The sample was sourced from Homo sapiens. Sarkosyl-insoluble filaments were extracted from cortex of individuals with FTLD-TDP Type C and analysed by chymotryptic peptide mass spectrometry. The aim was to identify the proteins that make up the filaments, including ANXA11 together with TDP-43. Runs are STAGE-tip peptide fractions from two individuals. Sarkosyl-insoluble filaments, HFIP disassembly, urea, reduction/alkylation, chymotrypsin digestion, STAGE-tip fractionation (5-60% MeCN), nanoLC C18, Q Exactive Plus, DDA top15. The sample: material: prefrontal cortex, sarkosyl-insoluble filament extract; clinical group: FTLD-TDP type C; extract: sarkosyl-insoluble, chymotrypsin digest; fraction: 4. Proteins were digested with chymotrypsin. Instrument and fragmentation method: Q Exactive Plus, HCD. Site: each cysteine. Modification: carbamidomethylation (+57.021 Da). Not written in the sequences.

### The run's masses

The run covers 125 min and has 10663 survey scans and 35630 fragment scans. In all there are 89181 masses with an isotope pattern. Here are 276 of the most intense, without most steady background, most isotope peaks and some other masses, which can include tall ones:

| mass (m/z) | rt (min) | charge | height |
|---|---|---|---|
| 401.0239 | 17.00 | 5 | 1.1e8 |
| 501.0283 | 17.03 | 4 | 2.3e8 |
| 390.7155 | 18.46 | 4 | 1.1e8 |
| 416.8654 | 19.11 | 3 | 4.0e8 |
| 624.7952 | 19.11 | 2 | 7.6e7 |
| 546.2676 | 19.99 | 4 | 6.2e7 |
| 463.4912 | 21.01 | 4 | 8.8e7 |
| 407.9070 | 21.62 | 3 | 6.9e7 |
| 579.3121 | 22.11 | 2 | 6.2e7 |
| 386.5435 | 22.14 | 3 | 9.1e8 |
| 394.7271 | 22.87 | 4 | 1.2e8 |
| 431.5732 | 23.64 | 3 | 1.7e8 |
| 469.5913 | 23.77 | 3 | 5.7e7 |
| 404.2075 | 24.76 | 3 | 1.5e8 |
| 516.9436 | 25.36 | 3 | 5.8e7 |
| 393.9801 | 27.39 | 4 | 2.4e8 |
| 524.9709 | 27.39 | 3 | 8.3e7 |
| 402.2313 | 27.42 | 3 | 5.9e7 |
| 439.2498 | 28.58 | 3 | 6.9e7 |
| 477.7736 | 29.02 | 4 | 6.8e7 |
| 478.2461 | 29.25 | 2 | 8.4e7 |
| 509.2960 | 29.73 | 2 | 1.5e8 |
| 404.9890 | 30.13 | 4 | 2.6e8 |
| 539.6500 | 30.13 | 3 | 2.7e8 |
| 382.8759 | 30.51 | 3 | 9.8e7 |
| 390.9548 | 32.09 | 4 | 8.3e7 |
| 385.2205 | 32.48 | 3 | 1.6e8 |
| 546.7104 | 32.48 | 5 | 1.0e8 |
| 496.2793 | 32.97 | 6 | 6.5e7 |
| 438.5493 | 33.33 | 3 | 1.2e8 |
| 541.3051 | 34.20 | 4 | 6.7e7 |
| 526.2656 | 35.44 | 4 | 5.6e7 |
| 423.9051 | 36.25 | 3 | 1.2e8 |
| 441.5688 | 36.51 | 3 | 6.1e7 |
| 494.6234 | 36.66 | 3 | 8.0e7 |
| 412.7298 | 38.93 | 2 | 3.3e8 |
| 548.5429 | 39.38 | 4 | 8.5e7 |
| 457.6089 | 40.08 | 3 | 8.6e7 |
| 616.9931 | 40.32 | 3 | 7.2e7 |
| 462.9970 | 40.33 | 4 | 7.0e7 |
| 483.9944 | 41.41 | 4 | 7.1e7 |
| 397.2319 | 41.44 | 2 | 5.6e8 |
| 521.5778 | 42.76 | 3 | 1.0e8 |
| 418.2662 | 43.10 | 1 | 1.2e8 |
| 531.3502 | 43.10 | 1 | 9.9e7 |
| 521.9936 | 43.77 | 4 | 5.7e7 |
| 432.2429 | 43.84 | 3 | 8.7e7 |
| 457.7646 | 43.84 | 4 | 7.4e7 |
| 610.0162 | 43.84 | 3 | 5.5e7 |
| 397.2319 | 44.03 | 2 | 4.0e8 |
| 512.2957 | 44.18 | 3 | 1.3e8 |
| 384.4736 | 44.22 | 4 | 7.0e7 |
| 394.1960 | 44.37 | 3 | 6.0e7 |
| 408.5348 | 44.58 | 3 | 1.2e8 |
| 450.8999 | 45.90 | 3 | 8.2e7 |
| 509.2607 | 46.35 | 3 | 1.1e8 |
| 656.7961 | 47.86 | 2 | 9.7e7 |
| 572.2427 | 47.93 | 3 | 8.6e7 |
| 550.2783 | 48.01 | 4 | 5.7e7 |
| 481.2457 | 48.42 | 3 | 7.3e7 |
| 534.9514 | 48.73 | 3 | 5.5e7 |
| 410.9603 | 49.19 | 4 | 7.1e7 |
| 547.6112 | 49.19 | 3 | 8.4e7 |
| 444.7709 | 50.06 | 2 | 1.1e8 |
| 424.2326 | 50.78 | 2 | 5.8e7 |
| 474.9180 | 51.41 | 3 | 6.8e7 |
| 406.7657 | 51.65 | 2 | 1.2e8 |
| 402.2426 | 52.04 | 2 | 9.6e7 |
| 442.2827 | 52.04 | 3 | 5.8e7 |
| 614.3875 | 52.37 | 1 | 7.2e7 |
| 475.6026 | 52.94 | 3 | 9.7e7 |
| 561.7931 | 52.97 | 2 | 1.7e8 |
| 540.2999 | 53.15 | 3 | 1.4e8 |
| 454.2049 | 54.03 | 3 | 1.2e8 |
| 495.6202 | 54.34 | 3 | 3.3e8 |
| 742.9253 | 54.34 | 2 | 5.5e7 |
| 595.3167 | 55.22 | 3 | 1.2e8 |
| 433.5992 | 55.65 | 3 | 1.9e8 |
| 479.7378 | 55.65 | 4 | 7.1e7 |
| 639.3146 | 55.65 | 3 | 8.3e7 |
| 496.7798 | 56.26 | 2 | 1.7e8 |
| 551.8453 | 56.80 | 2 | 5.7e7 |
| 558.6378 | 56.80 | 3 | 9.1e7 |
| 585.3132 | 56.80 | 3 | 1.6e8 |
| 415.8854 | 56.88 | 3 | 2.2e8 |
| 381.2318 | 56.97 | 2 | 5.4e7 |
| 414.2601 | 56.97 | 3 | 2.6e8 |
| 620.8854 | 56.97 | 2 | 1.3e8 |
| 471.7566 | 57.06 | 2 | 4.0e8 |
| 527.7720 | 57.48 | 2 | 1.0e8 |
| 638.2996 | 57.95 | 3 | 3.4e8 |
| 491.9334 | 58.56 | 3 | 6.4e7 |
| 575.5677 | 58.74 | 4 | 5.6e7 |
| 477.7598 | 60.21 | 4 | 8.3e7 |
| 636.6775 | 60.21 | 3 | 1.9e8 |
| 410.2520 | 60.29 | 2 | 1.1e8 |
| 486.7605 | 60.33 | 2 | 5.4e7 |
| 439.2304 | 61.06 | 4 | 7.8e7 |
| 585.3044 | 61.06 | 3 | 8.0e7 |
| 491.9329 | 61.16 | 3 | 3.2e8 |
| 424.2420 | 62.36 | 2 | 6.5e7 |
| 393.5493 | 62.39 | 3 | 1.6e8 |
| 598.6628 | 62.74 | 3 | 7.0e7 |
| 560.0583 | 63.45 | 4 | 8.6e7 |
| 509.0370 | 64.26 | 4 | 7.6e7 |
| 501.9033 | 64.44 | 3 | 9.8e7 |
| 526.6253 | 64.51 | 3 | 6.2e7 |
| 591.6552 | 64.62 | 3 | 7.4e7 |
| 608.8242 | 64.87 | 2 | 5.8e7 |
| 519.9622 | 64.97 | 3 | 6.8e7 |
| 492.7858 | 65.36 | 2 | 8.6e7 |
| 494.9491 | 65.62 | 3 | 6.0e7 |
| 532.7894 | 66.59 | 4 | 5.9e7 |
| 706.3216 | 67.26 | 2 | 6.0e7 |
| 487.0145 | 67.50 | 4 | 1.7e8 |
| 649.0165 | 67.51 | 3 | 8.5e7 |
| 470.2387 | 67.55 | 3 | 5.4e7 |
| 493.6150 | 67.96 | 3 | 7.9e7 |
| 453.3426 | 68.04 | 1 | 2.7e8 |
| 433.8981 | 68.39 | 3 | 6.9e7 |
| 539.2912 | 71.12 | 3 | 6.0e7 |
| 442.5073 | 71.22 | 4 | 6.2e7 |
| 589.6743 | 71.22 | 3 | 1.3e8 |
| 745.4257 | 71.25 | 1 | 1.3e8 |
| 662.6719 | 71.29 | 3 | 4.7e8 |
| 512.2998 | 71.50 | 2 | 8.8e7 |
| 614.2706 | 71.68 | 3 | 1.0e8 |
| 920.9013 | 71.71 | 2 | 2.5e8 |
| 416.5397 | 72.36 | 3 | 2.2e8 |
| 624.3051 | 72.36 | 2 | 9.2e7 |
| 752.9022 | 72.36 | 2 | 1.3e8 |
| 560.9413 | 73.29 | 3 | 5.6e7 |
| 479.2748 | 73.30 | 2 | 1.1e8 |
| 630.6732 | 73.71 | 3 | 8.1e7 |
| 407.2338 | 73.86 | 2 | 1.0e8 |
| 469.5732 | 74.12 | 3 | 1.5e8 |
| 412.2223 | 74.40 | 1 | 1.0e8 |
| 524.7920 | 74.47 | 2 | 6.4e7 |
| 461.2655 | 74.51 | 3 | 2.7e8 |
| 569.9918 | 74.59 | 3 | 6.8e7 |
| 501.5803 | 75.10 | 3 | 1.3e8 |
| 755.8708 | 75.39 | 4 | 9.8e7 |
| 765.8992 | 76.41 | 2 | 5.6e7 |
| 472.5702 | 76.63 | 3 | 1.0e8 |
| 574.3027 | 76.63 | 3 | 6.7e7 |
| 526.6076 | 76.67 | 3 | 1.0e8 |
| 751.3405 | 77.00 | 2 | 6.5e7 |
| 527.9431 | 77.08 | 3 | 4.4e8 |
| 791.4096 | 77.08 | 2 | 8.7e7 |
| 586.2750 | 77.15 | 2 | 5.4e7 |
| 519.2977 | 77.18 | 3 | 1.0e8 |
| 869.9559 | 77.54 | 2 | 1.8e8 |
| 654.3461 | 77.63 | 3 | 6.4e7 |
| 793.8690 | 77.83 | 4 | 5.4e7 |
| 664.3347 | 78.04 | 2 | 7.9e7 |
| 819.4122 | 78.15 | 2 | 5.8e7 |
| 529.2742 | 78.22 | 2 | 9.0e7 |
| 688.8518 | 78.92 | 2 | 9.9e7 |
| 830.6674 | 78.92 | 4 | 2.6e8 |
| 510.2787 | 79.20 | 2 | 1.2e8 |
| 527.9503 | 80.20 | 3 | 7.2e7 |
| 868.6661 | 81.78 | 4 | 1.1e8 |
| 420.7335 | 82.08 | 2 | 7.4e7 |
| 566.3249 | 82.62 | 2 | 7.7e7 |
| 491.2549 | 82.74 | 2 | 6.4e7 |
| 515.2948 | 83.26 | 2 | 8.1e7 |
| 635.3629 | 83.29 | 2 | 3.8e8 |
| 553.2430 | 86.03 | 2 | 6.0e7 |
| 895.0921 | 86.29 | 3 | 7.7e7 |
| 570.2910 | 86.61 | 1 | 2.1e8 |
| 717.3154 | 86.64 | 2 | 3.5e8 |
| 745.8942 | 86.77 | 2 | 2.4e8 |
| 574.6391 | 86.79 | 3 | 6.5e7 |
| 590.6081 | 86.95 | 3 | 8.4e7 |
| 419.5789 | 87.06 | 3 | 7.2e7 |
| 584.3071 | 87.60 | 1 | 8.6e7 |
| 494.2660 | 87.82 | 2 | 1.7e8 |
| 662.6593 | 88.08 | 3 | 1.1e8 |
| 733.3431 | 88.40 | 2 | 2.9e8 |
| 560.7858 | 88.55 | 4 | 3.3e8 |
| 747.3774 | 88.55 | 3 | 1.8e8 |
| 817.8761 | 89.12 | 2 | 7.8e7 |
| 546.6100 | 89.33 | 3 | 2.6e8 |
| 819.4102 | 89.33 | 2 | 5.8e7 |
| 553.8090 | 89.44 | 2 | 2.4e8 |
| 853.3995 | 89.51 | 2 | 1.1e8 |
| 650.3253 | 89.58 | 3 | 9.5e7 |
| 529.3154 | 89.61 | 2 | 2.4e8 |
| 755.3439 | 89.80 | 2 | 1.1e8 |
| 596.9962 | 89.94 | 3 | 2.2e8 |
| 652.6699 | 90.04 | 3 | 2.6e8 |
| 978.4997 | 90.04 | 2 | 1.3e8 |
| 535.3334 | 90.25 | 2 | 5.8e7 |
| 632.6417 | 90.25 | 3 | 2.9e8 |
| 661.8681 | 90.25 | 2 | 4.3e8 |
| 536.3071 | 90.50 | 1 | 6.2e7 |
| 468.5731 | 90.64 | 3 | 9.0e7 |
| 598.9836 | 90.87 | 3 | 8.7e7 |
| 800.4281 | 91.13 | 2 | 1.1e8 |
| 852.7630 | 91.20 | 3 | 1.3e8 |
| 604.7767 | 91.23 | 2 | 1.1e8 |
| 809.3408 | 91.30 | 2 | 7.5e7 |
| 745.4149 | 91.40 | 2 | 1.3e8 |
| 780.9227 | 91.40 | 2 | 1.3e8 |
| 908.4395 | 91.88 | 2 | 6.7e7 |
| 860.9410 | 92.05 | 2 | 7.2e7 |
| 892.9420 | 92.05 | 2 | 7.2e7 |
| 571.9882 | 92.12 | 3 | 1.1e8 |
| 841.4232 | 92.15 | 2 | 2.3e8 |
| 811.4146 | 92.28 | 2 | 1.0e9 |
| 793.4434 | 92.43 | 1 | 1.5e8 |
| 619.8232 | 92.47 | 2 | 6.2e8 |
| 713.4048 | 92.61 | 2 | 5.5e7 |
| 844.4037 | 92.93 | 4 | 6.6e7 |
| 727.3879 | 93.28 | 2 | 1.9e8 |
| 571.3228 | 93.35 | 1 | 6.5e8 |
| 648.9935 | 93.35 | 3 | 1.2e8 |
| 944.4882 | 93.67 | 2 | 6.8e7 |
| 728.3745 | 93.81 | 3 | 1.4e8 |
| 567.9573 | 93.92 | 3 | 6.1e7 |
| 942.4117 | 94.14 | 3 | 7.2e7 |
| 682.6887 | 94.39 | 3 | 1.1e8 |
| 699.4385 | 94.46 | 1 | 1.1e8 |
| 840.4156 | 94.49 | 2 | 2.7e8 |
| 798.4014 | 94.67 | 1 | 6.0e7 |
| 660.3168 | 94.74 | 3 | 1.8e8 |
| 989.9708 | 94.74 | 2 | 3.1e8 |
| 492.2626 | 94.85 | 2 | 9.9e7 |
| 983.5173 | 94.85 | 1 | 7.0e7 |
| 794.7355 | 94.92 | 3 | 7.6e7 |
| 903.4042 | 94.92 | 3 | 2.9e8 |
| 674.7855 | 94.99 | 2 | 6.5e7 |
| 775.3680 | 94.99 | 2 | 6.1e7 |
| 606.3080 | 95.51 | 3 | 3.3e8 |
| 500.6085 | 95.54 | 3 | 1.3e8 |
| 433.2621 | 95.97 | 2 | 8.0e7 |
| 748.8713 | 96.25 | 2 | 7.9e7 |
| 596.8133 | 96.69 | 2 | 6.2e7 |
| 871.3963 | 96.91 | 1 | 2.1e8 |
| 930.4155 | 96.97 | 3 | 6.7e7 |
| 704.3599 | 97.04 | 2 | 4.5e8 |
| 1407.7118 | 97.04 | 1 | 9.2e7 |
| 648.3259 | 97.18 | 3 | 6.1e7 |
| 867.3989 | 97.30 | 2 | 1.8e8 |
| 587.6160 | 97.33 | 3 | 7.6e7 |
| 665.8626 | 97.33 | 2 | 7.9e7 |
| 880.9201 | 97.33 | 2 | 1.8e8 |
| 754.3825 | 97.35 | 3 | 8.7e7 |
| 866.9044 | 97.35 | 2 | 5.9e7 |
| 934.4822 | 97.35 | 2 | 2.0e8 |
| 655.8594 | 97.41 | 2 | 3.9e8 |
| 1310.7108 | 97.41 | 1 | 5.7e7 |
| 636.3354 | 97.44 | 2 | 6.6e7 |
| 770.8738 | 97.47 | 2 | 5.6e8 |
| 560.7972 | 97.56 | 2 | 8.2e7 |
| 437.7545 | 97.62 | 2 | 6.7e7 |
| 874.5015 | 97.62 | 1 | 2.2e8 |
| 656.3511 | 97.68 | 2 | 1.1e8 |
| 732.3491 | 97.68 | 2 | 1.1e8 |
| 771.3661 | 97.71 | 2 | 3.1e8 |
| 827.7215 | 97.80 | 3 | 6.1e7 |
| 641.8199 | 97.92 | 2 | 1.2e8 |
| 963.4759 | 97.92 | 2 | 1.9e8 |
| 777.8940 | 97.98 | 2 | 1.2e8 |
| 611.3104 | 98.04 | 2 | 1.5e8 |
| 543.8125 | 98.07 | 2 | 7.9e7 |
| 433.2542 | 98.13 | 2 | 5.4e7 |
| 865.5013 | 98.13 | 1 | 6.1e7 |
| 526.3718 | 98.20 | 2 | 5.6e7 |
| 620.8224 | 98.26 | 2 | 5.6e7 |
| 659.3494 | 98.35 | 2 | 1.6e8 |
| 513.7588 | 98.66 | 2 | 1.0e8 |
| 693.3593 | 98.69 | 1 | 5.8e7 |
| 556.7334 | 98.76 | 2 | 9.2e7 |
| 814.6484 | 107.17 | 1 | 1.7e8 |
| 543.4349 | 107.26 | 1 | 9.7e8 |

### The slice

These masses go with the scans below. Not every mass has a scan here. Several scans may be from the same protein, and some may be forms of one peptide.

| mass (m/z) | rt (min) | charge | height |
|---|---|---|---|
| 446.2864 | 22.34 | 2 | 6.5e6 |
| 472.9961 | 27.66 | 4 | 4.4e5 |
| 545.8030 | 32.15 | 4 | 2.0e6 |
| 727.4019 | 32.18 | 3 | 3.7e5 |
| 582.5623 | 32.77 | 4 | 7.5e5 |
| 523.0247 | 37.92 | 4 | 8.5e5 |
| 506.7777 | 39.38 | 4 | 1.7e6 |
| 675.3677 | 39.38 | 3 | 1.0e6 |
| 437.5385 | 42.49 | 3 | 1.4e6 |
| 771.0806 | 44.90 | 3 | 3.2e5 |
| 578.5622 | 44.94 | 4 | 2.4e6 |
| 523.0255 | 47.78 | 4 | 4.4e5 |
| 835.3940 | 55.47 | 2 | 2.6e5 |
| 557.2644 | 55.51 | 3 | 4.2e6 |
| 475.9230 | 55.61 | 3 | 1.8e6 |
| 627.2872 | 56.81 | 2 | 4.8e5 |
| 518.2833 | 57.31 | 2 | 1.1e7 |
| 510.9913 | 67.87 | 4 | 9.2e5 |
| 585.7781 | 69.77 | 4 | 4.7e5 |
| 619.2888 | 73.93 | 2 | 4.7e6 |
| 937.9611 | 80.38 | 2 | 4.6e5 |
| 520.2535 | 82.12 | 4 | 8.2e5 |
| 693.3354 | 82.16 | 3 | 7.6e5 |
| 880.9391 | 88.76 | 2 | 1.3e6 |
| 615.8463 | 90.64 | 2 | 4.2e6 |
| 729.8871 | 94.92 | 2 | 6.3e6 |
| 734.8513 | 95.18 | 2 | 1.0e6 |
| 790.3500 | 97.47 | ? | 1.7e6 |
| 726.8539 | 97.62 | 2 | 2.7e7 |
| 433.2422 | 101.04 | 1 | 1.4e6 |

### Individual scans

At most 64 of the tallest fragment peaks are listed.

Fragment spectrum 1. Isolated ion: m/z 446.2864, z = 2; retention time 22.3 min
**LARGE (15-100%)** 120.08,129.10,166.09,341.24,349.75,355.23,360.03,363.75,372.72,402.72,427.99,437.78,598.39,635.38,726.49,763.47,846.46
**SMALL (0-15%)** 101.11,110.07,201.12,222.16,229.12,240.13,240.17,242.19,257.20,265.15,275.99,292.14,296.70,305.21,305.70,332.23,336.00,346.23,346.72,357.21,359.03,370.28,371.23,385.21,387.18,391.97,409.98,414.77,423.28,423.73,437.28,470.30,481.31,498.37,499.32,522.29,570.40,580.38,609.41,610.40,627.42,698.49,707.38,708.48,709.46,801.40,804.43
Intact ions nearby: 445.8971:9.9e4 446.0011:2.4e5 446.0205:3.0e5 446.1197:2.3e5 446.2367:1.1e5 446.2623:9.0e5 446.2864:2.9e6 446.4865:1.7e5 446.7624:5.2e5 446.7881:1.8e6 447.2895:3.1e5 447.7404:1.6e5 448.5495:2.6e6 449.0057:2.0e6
Best hit: KKLKEVF
Match probability: 0.99
Next best: nothing close
Source protein: Heterogeneous nuclear ribonucleoprotein M (HNRNPM, P52272) (or a close relative)
Peak assignments: a1 (101.11), immonium F (120.08), y1 (166.09), internal EV-28 (201.12), internal EV (229.12), b2-17 (240.17), internal KL (242.19), b2 (257.20), y2 (265.15), b5-18^2+ (305.21), b5-17^2+ (305.70), b6-17^2+ (355.23), internal KEV (357.21), b6^2+ (363.75), b3 (370.28), internal LKE (371.23), precursor-18^2+ (437.28), precursor-17^2+ (437.78), internal LKEV (470.30), b4 (498.37), internal KLKE (499.32), y4 (522.29), b5-18 (609.41), b5 (627.42), y5 (635.38), a6 (698.49), b6-18 (708.48), b6-17 (709.46), b6 (726.49), y6 (763.47)

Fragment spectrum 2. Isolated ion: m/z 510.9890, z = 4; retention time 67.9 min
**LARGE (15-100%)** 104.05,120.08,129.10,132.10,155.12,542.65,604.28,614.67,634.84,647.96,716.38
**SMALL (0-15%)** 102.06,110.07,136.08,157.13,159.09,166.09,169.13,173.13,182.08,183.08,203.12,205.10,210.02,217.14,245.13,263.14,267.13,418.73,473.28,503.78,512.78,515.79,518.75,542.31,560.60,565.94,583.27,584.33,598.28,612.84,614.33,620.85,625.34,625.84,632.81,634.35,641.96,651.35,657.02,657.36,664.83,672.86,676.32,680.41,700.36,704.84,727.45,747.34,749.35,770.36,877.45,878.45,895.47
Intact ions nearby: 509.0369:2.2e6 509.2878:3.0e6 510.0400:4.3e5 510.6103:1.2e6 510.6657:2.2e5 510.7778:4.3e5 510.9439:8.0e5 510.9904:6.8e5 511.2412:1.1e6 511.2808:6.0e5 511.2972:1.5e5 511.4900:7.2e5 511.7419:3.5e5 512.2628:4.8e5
Best hit: VMDRMGSVERMGSGIERM
Match probability: 0.99
Next best: nothing close
Source protein: Heterogeneous nuclear ribonucleoprotein M (HNRNPM, P52272)
Peak assignments: immonium E (102.06), immonium M (104.05), a2 (203.12), y9^2+ (518.75), y15^3+ (565.94), y16^3+ (604.28), y11^2+ (632.81), y17^3+ (647.96), y12^2+ (676.32), y13^2+ (704.84), b14^2+ (747.34), y7 (749.35), y14^2+ (770.36)

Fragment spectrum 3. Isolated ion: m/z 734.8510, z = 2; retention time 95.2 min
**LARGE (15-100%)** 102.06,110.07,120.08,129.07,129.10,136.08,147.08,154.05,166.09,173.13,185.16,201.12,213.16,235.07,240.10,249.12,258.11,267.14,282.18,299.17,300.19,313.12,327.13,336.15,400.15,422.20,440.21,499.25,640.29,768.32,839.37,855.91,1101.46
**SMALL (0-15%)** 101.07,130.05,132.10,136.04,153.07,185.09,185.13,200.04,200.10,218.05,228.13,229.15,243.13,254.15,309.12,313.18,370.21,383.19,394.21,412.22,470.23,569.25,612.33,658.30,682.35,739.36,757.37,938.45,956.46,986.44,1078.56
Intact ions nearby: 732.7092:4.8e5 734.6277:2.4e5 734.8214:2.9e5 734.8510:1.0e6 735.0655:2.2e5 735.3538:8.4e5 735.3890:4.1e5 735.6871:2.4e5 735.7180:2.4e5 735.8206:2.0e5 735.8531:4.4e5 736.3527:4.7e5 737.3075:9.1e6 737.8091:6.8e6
Best hit: EQSIEAVQAISM[Oxidation]F
Match probability: 0.99
Next best: nothing close
Source protein: Heterogeneous nuclear ribonucleoprotein M (HNRNPM, P52272)
Peak assignments: immonium Q (101.07), a1 (102.06), immonium F (120.08), y1 (166.09), b2-18 (240.10), y2-64 (249.12), b2 (258.11), internal AVQ (299.17), y2 (313.12), internal QAI (313.18), b3-18 (327.13), y3-64 (336.15), internal AVQA (370.21), y3 (400.15), b4-18 (440.21), b5-18 (569.25), b6-18 (640.29), b6 (658.30), b7-18 (739.36), b7 (757.37), b9-18 (938.45), b9 (956.46)

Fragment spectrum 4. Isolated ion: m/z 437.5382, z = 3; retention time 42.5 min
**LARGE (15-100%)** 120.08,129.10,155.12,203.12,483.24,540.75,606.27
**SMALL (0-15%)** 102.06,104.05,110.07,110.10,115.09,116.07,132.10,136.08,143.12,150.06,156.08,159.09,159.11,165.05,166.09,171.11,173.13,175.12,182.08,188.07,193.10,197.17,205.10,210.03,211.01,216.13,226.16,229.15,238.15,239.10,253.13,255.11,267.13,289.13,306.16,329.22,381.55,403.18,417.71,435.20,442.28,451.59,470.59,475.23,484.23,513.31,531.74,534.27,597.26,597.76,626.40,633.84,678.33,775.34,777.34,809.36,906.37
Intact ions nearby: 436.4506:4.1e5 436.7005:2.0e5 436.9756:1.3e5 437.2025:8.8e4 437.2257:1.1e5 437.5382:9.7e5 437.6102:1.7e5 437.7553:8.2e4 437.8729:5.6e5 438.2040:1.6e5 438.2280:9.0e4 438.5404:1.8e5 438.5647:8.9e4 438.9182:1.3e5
Best hit: VMDRMGSVERM
Match probability: 0.99
Next best: nothing close
Source protein: Heterogeneous nuclear ribonucleoprotein M (HNRNPM, P52272)
Peak assignments: immonium E (102.06), immonium M (104.05), y1 (150.06), a2 (203.12), y2-17 (289.13), y2 (306.16), internal MDR (403.18), y3 (435.20), y8^2+ (483.24), b4-18 (484.23), y9-18^2+ (531.74), y4 (534.27), y9^2+ (540.75), y10-18^2+ (597.26), y10-18^2+ iso1 (597.76), y10^2+ (606.27), y6 (678.33), b7 (777.34), y7 (809.36)

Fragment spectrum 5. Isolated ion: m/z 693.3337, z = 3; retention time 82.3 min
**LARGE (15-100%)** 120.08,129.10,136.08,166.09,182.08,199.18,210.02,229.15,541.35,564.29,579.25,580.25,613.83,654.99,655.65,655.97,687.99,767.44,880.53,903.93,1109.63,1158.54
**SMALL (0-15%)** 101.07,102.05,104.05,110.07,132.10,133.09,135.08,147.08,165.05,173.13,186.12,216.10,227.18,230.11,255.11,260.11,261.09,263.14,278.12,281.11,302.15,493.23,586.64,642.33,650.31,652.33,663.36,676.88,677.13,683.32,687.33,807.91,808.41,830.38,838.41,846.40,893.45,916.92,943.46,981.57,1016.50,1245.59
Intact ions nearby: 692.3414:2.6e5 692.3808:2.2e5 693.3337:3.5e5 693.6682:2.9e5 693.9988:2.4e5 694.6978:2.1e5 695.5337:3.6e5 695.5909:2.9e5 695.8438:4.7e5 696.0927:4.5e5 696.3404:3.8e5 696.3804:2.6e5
Best hit: DRMGSVERMGSGIERMGPL
Match probability: 0.90
Next best: nothing close
Source protein: Heterogeneous nuclear ribonucleoprotein M (HNRNPM, P52272)
Peak assignments: immonium E (102.05), immonium M (104.05), y1 (132.10), y2 (229.15), b2-17 (255.11), y12^2+ (652.33), y18^3+ (654.99), precursor-18^3+ (687.33), y16^2+ (838.41), y17^2+ (903.93), b17-17^2+ (916.92), y10 (1016.50)

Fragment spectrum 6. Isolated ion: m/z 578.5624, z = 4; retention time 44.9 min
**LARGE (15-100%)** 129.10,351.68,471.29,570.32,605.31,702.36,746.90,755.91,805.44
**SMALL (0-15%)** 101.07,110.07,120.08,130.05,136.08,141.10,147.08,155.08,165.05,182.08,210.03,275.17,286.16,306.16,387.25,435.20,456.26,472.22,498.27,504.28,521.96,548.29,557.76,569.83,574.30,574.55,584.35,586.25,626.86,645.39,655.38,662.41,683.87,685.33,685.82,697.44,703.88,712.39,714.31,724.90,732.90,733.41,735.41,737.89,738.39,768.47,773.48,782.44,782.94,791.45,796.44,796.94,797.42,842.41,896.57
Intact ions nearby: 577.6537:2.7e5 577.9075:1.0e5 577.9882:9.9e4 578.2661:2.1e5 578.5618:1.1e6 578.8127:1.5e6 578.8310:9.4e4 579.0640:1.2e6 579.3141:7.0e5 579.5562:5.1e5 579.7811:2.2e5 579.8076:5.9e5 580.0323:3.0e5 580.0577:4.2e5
Best hit: KRGEIIAKQGGGGGGGSVPGIERM
Match probability: 0.99
Next best: nothing close
Source protein: Heterogeneous nuclear ribonucleoprotein M (HNRNPM, P52272)
Peak assignments: immonium Q (101.07), internal PG (155.08), y2 (306.16), y6^2+ (351.68), y3 (435.20), b15^3+ (456.26), b17^3+ (504.28), y4 (548.29), b11^2+ (569.83), precursor-17^4+ (574.30), precursor-17^4+ iso1 (574.55), b5 (584.35), y5 (605.31), b13^2+ (626.86), b14^2+ (655.38), b15^2+ (683.87), y6-17 (685.33), b6 (697.44), y6 (702.36), b16-17^2+ (703.88), b16^2+ (712.39), b17-18^2+ (746.90), b17^2+ (755.91), b7 (768.47), b18-18^2+ (796.44), b18-17^2+ (796.94), b18^2+ (805.44), b8 (896.57)

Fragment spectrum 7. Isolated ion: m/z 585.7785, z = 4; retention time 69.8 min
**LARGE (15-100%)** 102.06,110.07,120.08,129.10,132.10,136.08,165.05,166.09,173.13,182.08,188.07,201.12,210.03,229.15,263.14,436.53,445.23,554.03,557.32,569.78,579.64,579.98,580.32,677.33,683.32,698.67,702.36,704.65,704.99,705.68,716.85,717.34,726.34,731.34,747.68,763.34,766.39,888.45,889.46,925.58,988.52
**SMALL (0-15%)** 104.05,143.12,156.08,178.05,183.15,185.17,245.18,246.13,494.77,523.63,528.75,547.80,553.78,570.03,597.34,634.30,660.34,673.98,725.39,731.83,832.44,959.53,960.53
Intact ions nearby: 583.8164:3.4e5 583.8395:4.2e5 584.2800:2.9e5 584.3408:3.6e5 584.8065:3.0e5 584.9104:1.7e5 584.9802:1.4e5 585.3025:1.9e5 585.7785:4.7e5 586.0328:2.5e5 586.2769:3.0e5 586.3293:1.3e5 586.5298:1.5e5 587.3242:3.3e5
Best hit: VM[Oxidation]DRM[Oxidation]GSVERMGSGIERMGPL
Match probability: 0.80
Next best: something unlisted, probability 0.20
Source protein: Heterogeneous nuclear ribonucleoprotein M (HNRNPM, P52272), if the peptide is right
Peak assignments: immonium E (102.06), immonium M (104.05), y1 (132.10), y2 (229.15), y19^3+ (698.67), y6 (702.36), b19^3+ (704.65), y13^2+ (716.85), y20^3+ (747.68), b14^2+ (763.34), y14^2+ (766.39)

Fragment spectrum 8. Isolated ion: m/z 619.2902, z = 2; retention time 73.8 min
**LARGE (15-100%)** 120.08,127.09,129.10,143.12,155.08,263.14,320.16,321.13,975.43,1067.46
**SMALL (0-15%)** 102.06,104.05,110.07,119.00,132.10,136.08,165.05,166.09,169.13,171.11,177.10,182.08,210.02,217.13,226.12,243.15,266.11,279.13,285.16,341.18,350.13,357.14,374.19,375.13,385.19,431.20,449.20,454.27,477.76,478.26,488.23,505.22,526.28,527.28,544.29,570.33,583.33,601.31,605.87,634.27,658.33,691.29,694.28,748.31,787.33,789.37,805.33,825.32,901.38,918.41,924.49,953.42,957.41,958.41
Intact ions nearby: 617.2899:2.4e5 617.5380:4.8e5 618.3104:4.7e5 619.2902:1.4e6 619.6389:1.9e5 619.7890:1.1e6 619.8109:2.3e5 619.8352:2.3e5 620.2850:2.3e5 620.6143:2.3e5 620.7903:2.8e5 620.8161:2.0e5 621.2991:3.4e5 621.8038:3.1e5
Best hit: GINKMGGMEGPF
Match probability: 0.99
Next best: nothing close
Source protein: Heterogeneous nuclear ribonucleoprotein M (HNRNPM, P52272)
Peak assignments: immonium E (102.06), immonium M (104.05), immonium F (120.08), internal GP-28 (127.09), a2 (143.12), internal GP (155.08), y1 (166.09), b2 (171.11), internal NK (243.15), y2 (263.14), b3 (285.16), y3 (320.16), internal NKM (374.19), internal GGME (375.13), y4-18 (431.20), y4 (449.20), b10^2+ (488.23), b5-18 (526.28), b5 (544.29), b6 (601.31), b7 (658.33), y7 (694.28), b8 (789.37), y8 (825.32), b9-17 (901.38), b9 (918.41), y9 (953.42), b10-17 (958.41), b10 (975.43), y10 (1067.46)

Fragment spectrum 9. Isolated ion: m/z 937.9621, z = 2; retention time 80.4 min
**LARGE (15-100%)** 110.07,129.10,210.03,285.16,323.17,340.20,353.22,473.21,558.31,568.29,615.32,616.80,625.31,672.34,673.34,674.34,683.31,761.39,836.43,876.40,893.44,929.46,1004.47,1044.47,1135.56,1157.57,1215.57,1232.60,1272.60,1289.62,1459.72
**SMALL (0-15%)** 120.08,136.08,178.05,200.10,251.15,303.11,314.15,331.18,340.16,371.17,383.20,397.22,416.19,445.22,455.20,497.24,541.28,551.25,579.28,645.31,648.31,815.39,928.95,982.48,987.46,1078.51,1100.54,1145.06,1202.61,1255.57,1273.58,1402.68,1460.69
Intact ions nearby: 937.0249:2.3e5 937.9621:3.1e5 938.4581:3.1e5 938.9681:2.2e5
Best hit: GGIGMGLGPGGQPIDANHLN
Match probability: 0.99
Next best: nothing close
Source protein: Heterogeneous nuclear ribonucleoprotein M (HNRNPM, P52272)
Peak assignments: immonium H (110.07), internal HL (251.15), b4 (285.16), internal PGGQ (340.16), y3 (383.20), b5 (416.19), a6 (445.22), b6-18 (455.20), b6 (473.21), y4 (497.24), y5-17 (551.25), y5 (568.29), y12^2+ (616.80), b8-18 (625.31), y13^2+ (645.31), internal PIDANH (648.31), y6 (683.31), b18^2+ (815.39), y8 (893.44), precursor-18^2+ (928.95), precursor-17^2+ (929.46), b12 (982.48), y9-17 (1004.47), y10 (1078.51), y11 (1135.56), y12-17 (1215.57), y12 (1232.60), y13-17 (1272.60), y13 (1289.62), y14 (1402.68), y15 (1459.72)

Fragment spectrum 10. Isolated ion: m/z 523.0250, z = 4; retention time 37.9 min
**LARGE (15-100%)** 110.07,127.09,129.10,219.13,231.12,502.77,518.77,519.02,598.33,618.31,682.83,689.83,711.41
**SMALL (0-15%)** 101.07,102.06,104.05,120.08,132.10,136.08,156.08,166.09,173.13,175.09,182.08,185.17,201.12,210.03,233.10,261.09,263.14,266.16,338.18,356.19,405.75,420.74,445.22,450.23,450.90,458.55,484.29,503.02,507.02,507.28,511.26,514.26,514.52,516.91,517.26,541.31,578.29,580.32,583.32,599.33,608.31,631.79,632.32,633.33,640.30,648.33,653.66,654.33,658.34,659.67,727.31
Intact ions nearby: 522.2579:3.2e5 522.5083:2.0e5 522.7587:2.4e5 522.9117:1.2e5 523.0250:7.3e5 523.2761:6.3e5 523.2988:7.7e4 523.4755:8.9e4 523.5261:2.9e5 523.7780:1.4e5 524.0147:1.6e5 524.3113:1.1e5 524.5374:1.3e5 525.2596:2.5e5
Best hit: KMEESM[Oxidation]KKAAEVLNKHSL
Match probability: 0.60
Next best: KM[Oxidation]EESMKKAAEVLNKHSL, probability 0.40
Source protein: Heterogeneous nuclear ribonucleoprotein M (HNRNPM, P52272)
Peak assignments, assuming the first: immonium E (102.06), immonium M (104.05), immonium H (110.07), y1 (132.10), y2-18 (201.12), y2 (219.13), y3-18 (338.18), y3 (356.19), y7^2+ (405.75), y4 (484.29), precursor-64^4+ (507.02), precursor-64^4+ iso1 (507.28), precursor-17^4+ (518.77), precursor-17^4+ iso1 (519.02), y10^2+ (541.31), y5-18 (580.32), y5 (598.33), b11-17^2+ (631.79), b11^2+ (640.30), y17^3+ (654.33), b12^2+ (689.83), y6 (711.41)

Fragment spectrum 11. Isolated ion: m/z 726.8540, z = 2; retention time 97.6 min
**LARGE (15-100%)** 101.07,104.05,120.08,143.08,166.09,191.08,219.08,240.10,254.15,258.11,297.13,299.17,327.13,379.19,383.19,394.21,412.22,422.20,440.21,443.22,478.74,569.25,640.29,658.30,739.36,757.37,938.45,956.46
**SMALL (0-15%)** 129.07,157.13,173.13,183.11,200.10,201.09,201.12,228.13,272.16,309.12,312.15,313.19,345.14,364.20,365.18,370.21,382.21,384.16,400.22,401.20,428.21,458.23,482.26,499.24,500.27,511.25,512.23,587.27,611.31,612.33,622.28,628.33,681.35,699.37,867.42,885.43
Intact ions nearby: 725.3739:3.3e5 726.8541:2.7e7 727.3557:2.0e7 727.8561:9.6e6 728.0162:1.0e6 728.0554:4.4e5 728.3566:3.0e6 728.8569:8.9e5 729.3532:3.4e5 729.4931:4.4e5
Relative to scan 3, the neutral mass is about 15.99 Da lighter. Shared peaks include scan 3's b2, b6, b7, b9 and y1. Shifted by that mass: that scan's y2 to 297.13, y3 to 384.16.
Best hit: EQSIEAVQAISMF
Match probability: 0.99
Next best: nothing close
Source protein: Heterogeneous nuclear ribonucleoprotein M (HNRNPM, P52272)
Peak assignments: immonium Q (101.07), immonium M (104.05), immonium F (120.08), y1 (166.09), internal SI-28 (173.13), internal SI-18 (183.11), internal SM-28 (191.08), internal QA (200.10), internal EA (201.09), internal SI (201.12), internal SM (219.08), internal VQ (228.13), b2-18 (240.10), internal AIS-18 (254.15), b2 (258.11), internal AIS (272.16), y2 (297.13), internal AVQ (299.17), internal QAI (313.19), b3-18 (327.13), b3 (345.14), internal AVQA (370.21), y3 (384.16), internal QAIS (400.22), internal SIEA (401.20), internal EAVQ (428.21), b4-18 (440.21), b4 (458.23), b5-18 (569.25), b5 (587.27), b6-18 (640.29), b6 (658.30), b7-18 (739.36), b7 (757.37), b8-18 (867.42), b8 (885.43), b9-18 (938.45), b9 (956.46)

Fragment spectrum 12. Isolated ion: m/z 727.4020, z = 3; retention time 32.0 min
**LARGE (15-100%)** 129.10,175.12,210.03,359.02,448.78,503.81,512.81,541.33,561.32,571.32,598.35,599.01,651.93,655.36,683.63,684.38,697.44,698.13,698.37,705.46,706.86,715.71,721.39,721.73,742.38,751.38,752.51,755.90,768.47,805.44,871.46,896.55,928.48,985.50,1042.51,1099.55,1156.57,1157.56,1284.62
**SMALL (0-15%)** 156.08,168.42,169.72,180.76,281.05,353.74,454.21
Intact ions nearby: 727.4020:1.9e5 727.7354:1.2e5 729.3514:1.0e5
Relative to scan 6, the neutral mass is about 131.04 Da lighter. Shared peaks include that scan's b6, b7, b8, b14^2+, b17^2+ and b18^2+. Moved by the same mass: that scan's y2 to 175.12 (y1 here), y6 to 571.32 (y5 here).
Best hit: KRGEIIAKQGGGGGGGSVPGIER
Match probability: 0.99
Next best: nothing close
Source protein: Heterogeneous nuclear ribonucleoprotein M (HNRNPM, P52272)
Peak assignments: y1 (175.12), b8^2+ (448.78), b9-18^2+ (503.81), b9^2+ (512.81), b10^2+ (541.33), b11-17^2+ (561.32), y5 (571.32), b12^2+ (598.35), b14^2+ (655.36), b6 (697.44), y16^2+ (706.86), precursor-18^3+ (721.39), precursor-17^3+ (721.73), y17^2+ (742.38), b17^2+ (755.90), b7 (768.47), b18^2+ (805.44), y9 (871.46), b8 (896.55), y10 (928.48), y11 (985.50), y12 (1042.51), y13 (1099.55), y14 (1156.57), y15 (1284.62)

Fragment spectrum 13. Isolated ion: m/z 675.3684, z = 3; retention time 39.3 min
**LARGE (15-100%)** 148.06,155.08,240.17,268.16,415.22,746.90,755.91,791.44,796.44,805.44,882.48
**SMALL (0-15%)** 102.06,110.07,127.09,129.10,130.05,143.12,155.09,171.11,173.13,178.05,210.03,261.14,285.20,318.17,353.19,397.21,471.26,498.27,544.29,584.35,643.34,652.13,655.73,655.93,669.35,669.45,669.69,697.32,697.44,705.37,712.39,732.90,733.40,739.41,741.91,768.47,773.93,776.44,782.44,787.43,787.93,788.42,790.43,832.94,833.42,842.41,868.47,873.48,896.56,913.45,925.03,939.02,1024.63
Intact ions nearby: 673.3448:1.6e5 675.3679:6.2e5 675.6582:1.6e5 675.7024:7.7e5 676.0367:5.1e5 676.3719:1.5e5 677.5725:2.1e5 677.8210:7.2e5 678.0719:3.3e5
Relative to scan 12, this peptide measures about 156.10 Da lighter. Shared peaks include that scan's b6, b7, b8, b17^2+ and b18^2+. Moved by the same mass: that scan's y5 to 415.22 (y4 here).
Best hit: KRGEIIAKQGGGGGGGSVPGIE
Match probability: 0.99
Next best: nothing close
Source protein: Heterogeneous nuclear ribonucleoprotein M (HNRNPM, P52272)
Peak assignments: immonium E (102.06), internal PG-28 (127.09), y1-18 (130.05), internal GI-28 (143.12), y1 (148.06), internal PG (155.08), internal GI (171.11), y2 (261.14), internal PGI (268.16), b2 (285.20), y3 (318.17), y4-18 (397.21), y4 (415.22), b4 (471.26), b5 (584.35), precursor-17^3+ (669.69), b6 (697.44), b16^2+ (712.39), b17-18^2+ (746.90), b17^2+ (755.91), b7 (768.47), b18-18^2+ (796.44), b18^2+ (805.44), y19-18^2+ (832.94), y19-17^2+ (833.42), b20-18^2+ (873.48), b20^2+ (882.48), b8 (896.56), b21^2+ (939.02), b9 (1024.63)

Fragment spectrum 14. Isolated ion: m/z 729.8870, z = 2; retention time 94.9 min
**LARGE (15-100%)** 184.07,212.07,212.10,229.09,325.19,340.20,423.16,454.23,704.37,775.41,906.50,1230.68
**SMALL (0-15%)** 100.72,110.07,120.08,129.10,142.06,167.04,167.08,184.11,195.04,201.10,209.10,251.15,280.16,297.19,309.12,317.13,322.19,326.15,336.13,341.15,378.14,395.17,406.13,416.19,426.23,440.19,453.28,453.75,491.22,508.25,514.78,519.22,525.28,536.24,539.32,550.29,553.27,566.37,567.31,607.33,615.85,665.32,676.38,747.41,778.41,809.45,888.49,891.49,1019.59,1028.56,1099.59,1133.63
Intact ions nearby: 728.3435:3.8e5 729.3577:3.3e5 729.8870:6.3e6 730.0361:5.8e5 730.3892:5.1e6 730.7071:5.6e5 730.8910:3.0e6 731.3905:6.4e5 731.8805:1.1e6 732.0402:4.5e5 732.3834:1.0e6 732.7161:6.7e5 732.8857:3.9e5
Best hit: NNPNIPNEIIHAL
Match probability: 0.99
Next best: nothing close
Source protein: Heterogeneous nuclear ribonucleoprotein M (HNRNPM, P52272)
Peak assignments: immonium H (110.07), internal NP-28 (184.11), a2 (201.10), internal HA (209.10), b2-17 (212.07), internal NP (212.10), b2 (229.09), internal IH (251.15), b3-17 (309.12), y3-18 (322.19), internal PNI (325.19), b3 (326.15), y3 (340.20), internal PNE (341.15), b4-17 (423.16), b4 (440.19), y4 (453.28), y8^2+ (453.75), internal IPNE (454.23), a5 (525.28), b5-17 (536.24), b5 (553.27), y5 (566.37), internal PNEII (567.31), y11-17^2+ (607.33), y11^2+ (615.85), internal PNIPNE (665.32), internal PNEIIH (704.37), y7 (809.45), y8-18 (888.49), y8 (906.50), y9 (1019.59), y10 (1133.63), y11 (1230.68)

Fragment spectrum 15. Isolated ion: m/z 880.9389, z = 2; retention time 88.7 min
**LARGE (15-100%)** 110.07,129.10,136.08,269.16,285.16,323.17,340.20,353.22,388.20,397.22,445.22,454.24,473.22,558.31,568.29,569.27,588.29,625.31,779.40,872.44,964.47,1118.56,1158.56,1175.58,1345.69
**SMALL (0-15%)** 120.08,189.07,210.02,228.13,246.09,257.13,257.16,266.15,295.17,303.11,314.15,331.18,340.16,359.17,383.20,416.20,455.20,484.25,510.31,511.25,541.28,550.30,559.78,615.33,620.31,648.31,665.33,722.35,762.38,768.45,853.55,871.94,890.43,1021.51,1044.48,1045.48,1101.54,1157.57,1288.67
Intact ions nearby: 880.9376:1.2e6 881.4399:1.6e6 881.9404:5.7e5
Compared with scan 9, the neutral mass is about 114.05 Da lighter. Shared peaks include that scan's b4, b5 and b6. Shifted by that mass: scan 9's y3 to 269.16 (y2 here), y4 to 383.20 (y3 here), y5 to 454.24 (y4 here), y6 to 569.27 (y5 here), y8 to 779.40 (y7 here).
Best hit: GGIGMGLGPGGQPIDANHL
Match probability: 0.99
Next best: nothing close
Source protein: Heterogeneous nuclear ribonucleoprotein M (HNRNPM, P52272)
Peak assignments: immonium H (110.07), internal GM (189.07), b3 (228.13), internal GMG (246.09), a4 (257.16), y2 (269.16), b4 (285.16), internal PGGQ (340.16), internal GIGM (359.17), y3 (383.20), a5 (388.20), b5 (416.20), a6 (445.22), y4 (454.24), b6 (473.22), internal PGGQPI (550.30), y11^2+ (559.78), b7-18 (568.29), y5 (569.27), y12^2+ (588.29), b8-18 (625.31), internal PIDANH (648.31), y6-17 (665.33), y7-17 (762.38), y7 (779.40), precursor-18^2+ (871.94), precursor-18^2+ iso1 (872.44), y8-17 (890.43), y9 (964.47), y10 (1021.51), y11-17 (1101.54), y11 (1118.56), y12-18 (1157.57), y12 (1175.58), y13 (1288.67), y14 (1345.69)

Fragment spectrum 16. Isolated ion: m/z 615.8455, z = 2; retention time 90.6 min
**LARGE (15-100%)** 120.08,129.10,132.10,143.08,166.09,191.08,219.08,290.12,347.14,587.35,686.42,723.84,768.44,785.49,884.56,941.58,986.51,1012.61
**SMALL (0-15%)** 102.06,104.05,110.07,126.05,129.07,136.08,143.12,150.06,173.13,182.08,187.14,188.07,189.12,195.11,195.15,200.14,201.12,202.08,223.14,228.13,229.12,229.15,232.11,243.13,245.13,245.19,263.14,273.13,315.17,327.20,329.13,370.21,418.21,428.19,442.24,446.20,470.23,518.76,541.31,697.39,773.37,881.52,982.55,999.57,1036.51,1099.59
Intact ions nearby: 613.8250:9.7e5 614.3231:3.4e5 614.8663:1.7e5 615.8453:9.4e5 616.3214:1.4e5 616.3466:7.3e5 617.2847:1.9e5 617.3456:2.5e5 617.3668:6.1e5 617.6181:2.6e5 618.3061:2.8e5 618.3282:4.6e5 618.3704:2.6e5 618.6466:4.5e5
Best hit: SMAGVVVRADIL
Match probability: 0.99
Next best: nothing close
Source protein: Heterogeneous nuclear ribonucleoprotein M (HNRNPM, P52272)
Peak assignments: immonium M (104.05), internal AG (129.07), y1 (132.10), a2 (191.08), internal DI-28 (201.12), b2 (219.08), internal AGV (228.13), internal DI (229.12), y2 (245.19), b3 (290.12), internal AGVV (327.20), b4-18 (329.13), b4 (347.14), a5 (418.21), b5-18 (428.19), internal VRAD (442.24), b5 (446.20), y5 (587.35), y6 (686.42), y7 (785.49), y8 (884.56), y9 (941.58), b10 (986.51), y10 (1012.61), b11 (1099.59)

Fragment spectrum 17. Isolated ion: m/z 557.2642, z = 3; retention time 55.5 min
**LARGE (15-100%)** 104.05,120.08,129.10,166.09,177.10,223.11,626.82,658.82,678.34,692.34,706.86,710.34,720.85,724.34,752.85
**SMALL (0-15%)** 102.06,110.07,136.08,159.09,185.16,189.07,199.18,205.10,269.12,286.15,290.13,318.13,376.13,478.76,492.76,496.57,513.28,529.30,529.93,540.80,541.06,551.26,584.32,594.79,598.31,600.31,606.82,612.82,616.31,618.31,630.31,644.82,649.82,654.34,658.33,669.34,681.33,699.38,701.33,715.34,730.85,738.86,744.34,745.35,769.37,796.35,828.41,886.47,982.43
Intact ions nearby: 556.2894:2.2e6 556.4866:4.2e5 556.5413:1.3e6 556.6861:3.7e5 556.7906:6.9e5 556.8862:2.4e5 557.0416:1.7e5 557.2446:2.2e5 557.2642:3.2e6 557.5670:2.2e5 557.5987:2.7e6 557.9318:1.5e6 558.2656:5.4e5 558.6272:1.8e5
Best hit: ERIGSGVERM[Oxidation]GAGMGF
Match probability: 0.99
Next best: nothing close
Source protein: Heterogeneous nuclear ribonucleoprotein M (HNRNPM, P52272)
Peak assignments: a1 (102.06), immonium M (104.05), immonium F (120.08), y1 (166.09), internal GM (189.07), y2-18 (205.10), y2 (223.11), b2-17 (269.12), b2 (286.15), b9^2+ (492.76), precursor-18^3+ (551.26), b11^2+ (594.79), b6 (600.31), b12^2+ (630.31), b13-18^2+ (649.82), b13^2+ (658.82), b7 (699.38), b14-18^2+ (715.34), b14^2+ (724.34), b15-17^2+ (744.34), b15^2+ (752.85), b8 (828.41)

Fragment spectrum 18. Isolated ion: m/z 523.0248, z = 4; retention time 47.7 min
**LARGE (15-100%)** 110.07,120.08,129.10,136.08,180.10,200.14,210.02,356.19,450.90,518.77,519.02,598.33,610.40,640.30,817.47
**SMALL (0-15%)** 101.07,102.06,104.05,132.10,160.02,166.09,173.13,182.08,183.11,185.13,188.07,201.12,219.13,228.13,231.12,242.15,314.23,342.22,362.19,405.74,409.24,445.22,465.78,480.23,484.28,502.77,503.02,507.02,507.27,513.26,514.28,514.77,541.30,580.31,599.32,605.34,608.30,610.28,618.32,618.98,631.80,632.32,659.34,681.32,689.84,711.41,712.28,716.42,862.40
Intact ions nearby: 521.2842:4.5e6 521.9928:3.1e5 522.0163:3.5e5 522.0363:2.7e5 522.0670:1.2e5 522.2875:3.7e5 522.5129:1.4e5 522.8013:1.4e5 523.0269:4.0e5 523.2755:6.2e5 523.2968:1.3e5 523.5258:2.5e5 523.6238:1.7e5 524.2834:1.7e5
Best hit: KMEESM[Oxidation]KKAAEVLNKHSL
Match probability: 0.60
Next best: KM[Oxidation]EESMKKAAEVLNKHSL, probability 0.40
Source protein: Heterogeneous nuclear ribonucleoprotein M (HNRNPM, P52272)
Peak assignments, assuming the first: immonium E (102.06), immonium M (104.05), immonium H (110.07), y1 (132.10), y2-18 (201.12), y2 (219.13), y3 (356.19), y7^2+ (405.74), y4 (484.28), precursor-64^4+ (507.02), precursor-64^4+ iso1 (507.27), precursor-17^4+ (518.77), precursor-17^4+ iso1 (519.02), y10^2+ (541.30), y5-18 (580.31), y5 (598.33), y11^2+ (605.34), b11-17^2+ (631.80), b11^2+ (640.30), b12-17^2+ (681.32), b12^2+ (689.84), y6 (711.41)

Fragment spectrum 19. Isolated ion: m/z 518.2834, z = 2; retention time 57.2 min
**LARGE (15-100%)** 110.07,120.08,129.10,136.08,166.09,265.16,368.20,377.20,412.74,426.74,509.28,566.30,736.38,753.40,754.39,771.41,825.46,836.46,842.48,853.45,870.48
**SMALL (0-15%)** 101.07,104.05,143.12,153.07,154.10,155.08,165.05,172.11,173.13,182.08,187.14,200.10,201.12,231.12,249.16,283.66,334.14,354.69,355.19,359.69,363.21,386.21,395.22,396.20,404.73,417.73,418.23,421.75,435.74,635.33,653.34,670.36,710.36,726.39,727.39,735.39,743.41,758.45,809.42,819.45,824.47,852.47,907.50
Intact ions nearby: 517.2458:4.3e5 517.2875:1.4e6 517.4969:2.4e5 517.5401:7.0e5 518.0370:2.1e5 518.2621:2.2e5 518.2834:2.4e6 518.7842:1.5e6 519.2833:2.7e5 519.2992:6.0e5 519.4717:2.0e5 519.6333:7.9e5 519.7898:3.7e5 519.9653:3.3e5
Best hit: QAGRLGSTVF
Match probability: 0.99
Next best: nothing close
Source protein: Heterogeneous nuclear ribonucleoprotein M (HNRNPM, P52272)
Peak assignments: a1 (101.07), immonium F (120.08), y1 (166.09), a2 (172.11), internal TV-28 (173.13), b2 (200.10), internal TV (201.12), y2 (265.16), b6-17^2+ (283.66), b8-18^2+ (377.20), b8^2+ (386.21), b4-17 (396.20), b9-18^2+ (426.74), b9^2+ (435.74), precursor-18^2+ (509.28), b6-17 (566.30), b7-17 (653.34), b7 (670.36), a8 (743.41), b8-18 (753.40), b8-17 (754.39), b8 (771.41), y8 (836.46), a9 (842.48), b9-18 (852.47), b9-17 (853.45), b9 (870.48), y9 (907.50)

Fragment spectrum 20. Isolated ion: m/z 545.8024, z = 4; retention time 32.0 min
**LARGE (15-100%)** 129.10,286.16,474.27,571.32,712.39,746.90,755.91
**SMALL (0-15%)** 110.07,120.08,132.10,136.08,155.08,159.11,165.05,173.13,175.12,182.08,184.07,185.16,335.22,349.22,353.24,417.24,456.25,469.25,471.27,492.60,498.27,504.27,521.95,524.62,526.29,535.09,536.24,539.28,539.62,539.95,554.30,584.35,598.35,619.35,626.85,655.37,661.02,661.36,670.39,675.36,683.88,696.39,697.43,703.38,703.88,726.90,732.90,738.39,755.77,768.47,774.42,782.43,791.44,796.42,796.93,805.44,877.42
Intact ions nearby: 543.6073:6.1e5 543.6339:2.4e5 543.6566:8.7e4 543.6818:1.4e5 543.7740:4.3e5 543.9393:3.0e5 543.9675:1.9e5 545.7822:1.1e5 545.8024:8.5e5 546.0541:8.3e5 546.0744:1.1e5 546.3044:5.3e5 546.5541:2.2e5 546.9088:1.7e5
The same neutral mass as scan 12, in a different charge state and at about the same time. Recurring here: that scan's b6, b7, b12^2+, b14^2+, b17^2+, b18^2+, y1 and y5.
Best hit: KRGEIIAKQGGGGGGGSVPGIER
Match probability: 0.99
Next best: nothing close
Source protein: Heterogeneous nuclear ribonucleoprotein M (HNRNPM, P52272)
Peak assignments: internal PG (155.08), y1 (175.12), y5^2+ (286.16), b6^2+ (349.22), y3 (417.24), b15^3+ (456.25), b4 (471.27), y4 (474.27), b17^3+ (504.27), y5-17 (554.30), y5 (571.32), b5 (584.35), b12^2+ (598.35), b13^2+ (626.85), b14^2+ (655.37), y6 (670.39), b15-17^2+ (675.36), b15^2+ (683.88), b6 (697.43), b16-18^2+ (703.38), b16-17^2+ (703.88), b16^2+ (712.39), b17-18^2+ (746.90), b17^2+ (755.91), b7 (768.47), y8-18 (796.42), b18-17^2+ (796.93), b18^2+ (805.44)

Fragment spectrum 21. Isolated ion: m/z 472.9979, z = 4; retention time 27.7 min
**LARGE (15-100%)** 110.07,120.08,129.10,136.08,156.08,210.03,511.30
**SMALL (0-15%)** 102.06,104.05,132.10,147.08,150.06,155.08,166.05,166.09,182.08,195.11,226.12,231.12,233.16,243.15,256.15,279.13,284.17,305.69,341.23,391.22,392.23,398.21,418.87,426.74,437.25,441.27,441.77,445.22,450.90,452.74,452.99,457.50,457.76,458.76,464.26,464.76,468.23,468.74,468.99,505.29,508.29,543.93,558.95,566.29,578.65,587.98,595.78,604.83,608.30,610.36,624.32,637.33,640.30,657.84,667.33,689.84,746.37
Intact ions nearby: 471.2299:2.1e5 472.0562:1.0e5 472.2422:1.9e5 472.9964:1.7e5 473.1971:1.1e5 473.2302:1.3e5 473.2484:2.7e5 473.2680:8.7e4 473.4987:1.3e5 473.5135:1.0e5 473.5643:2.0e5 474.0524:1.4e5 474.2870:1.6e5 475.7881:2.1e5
Best hit: KMEESM[Oxidation]KKAAEVLNKH
Match probability: 0.55
Next best: KM[Oxidation]EESMKKAAEVLNKH, probability 0.35
Source protein: Heterogeneous nuclear ribonucleoprotein M (HNRNPM, P52272)
Peak assignments, assuming the first: immonium E (102.06), immonium M (104.05), immonium H (110.07), y1 (156.08), y4^2+ (256.15), y2 (284.17), y5^2+ (305.69), y3 (398.21), precursor-17^4+ (468.74), precursor-17^4+ iso1 (468.99), y9^2+ (505.29), y4 (511.30), y5 (610.36), b11^2+ (640.30), b12^2+ (689.84)

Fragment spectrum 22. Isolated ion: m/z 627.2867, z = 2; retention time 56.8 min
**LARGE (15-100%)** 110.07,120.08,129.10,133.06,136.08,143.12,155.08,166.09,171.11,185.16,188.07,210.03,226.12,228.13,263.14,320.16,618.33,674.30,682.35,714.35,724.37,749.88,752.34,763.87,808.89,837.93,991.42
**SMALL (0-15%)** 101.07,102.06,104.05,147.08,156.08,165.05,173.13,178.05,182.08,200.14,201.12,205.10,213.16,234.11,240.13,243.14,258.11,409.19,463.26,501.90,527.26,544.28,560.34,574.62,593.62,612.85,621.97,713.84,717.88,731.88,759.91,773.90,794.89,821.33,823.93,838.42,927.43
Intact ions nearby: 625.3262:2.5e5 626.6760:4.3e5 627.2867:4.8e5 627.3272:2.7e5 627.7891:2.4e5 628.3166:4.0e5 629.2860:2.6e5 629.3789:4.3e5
Compared with scan 8, this peptide measures about 15.99 Da heavier. The peaks in common include that scan's b2, b5, y1, y2 and y3. Shifted by that mass: that scan's b10 to 991.42.
Best hit: GINKMGGM[Oxidation]EGPF
Match probability: 0.75
Next best: GINKM[Oxidation]GGMEGPF, probability 0.15
Source protein: Heterogeneous nuclear ribonucleoprotein M (HNRNPM, P52272)
Peak assignments, assuming the first: immonium E (102.06), immonium M (104.05), immonium F (120.08), a2 (143.12), y1 (166.09), b2 (171.11), y2 (263.14), y3 (320.16), b5-17 (527.26), b5 (544.28), b10-64 (927.43), b10 (991.42)

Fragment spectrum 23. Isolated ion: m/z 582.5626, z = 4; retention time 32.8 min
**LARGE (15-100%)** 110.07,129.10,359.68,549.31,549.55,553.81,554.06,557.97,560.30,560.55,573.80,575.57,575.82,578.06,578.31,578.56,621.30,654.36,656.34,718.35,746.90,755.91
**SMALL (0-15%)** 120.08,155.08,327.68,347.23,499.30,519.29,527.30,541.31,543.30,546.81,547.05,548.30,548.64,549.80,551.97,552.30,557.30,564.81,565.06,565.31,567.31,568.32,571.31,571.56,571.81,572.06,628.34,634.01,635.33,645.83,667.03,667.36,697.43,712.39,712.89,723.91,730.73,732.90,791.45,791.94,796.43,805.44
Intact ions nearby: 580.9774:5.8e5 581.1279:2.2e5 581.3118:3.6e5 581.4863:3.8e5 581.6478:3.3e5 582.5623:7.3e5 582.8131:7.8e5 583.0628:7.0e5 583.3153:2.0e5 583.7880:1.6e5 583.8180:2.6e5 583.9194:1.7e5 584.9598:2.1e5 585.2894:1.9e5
Relative to scan 6, this peptide measures about 16.00 Da heavier. The peaks in common include scan 6's b6, b16^2+, b17^2+ and b18^2+. Shifted by that mass, divided by the ion's charge: that scan's y5 to 621.30, y6 to 718.35, y6^2+ to 359.68.
Best hit: KRGEIIAKQGGGGGGGSVPGIERM[Oxidation]
Match probability: 0.60
Next best: something unlisted, probability 0.40
Source protein: Heterogeneous nuclear ribonucleoprotein M (HNRNPM, P52272), if the peptide is right
Peak assignments: y6-64^2+ (327.68), y6^2+ (359.68), y5-64 (557.30), precursor-18^4+ (578.06), precursor-17^4+ (578.31), precursor-17^4+ iso1 (578.56), y5 (621.30), y6-64 (654.36), b6 (697.43), b16^2+ (712.39), b16^2+ iso1 (712.89), y6 (718.35), b17-18^2+ (746.90), b17^2+ (755.91), b18^2+ (805.44)

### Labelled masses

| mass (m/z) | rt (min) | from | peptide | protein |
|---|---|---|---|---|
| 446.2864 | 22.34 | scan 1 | KKLKEVF | HNRNPM (or a close relative) |
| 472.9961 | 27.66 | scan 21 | KMEESM[Oxidation]KKAAEVLNKH (site uncertain) | HNRNPM |
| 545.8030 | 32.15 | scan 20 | KRGEIIAKQGGGGGGGSVPGIER | HNRNPM |
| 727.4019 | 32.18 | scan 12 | KRGEIIAKQGGGGGGGSVPGIER | HNRNPM |
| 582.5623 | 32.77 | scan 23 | KRGEIIAKQGGGGGGGSVPGIERM[Oxidation] (uncertain) | HNRNPM, if the peptide is right |
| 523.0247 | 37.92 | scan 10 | KMEESM[Oxidation]KKAAEVLNKHSL (site uncertain) | HNRNPM |
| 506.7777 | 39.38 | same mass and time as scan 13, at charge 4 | KRGEIIAKQGGGGGGGSVPGIE | HNRNPM |
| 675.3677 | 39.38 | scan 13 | KRGEIIAKQGGGGGGGSVPGIE | HNRNPM |
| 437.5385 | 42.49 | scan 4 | VMDRMGSVERM | HNRNPM |
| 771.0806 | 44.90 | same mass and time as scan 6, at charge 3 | KRGEIIAKQGGGGGGGSVPGIERM | HNRNPM |
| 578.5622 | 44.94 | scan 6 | KRGEIIAKQGGGGGGGSVPGIERM | HNRNPM |
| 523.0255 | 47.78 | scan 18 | KMEESM[Oxidation]KKAAEVLNKHSL (site uncertain) | HNRNPM |
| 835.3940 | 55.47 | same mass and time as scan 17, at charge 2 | ERIGSGVERM[Oxidation]GAGMGF | HNRNPM |
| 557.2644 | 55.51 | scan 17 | ERIGSGVERM[Oxidation]GAGMGF | HNRNPM |
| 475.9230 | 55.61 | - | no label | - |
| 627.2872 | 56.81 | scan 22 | GINKMGGM[Oxidation]EGPF (site uncertain) | HNRNPM |
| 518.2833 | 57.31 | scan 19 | QAGRLGSTVF | HNRNPM |
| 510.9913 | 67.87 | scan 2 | VMDRMGSVERMGSGIERM | HNRNPM |
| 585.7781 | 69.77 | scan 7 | VM[Oxidation]DRM[Oxidation]GSVERMGSGIERMGPL (uncertain) | HNRNPM, if the peptide is right |
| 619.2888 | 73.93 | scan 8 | GINKMGGMEGPF | HNRNPM |
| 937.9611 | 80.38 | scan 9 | GGIGMGLGPGGQPIDANHLN | HNRNPM |
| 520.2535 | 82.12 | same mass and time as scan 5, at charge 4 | DRMGSVERMGSGIERMGPL | HNRNPM |
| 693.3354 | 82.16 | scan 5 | DRMGSVERMGSGIERMGPL | HNRNPM |
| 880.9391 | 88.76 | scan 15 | GGIGMGLGPGGQPIDANHL | HNRNPM |
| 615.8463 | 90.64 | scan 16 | SMAGVVVRADIL | HNRNPM |
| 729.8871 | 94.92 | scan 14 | NNPNIPNEIIHAL | HNRNPM |
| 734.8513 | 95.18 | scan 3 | EQSIEAVQAISM[Oxidation]F | HNRNPM |
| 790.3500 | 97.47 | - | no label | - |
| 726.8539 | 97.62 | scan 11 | EQSIEAVQAISMF | HNRNPM |
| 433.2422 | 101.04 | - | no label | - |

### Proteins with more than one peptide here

- Scans 1, 2, 3, 4, 5, 6, 8, 9, 10, 11, 12, 13, 14, 15, 16, 17, 18, 19, 20, 21 and 22: 17 peptides of Heterogeneous nuclear ribonucleoprotein M (HNRNPM, P52272). These scans cover residues 120-137, 185-207, 218-236, 252-264, 302-321, 342-353, 381-404, 440-460 and 477-492 of its 730 residues. 1 of the peptides could also come from a close relative. Scans 7 and 23 may belong here too.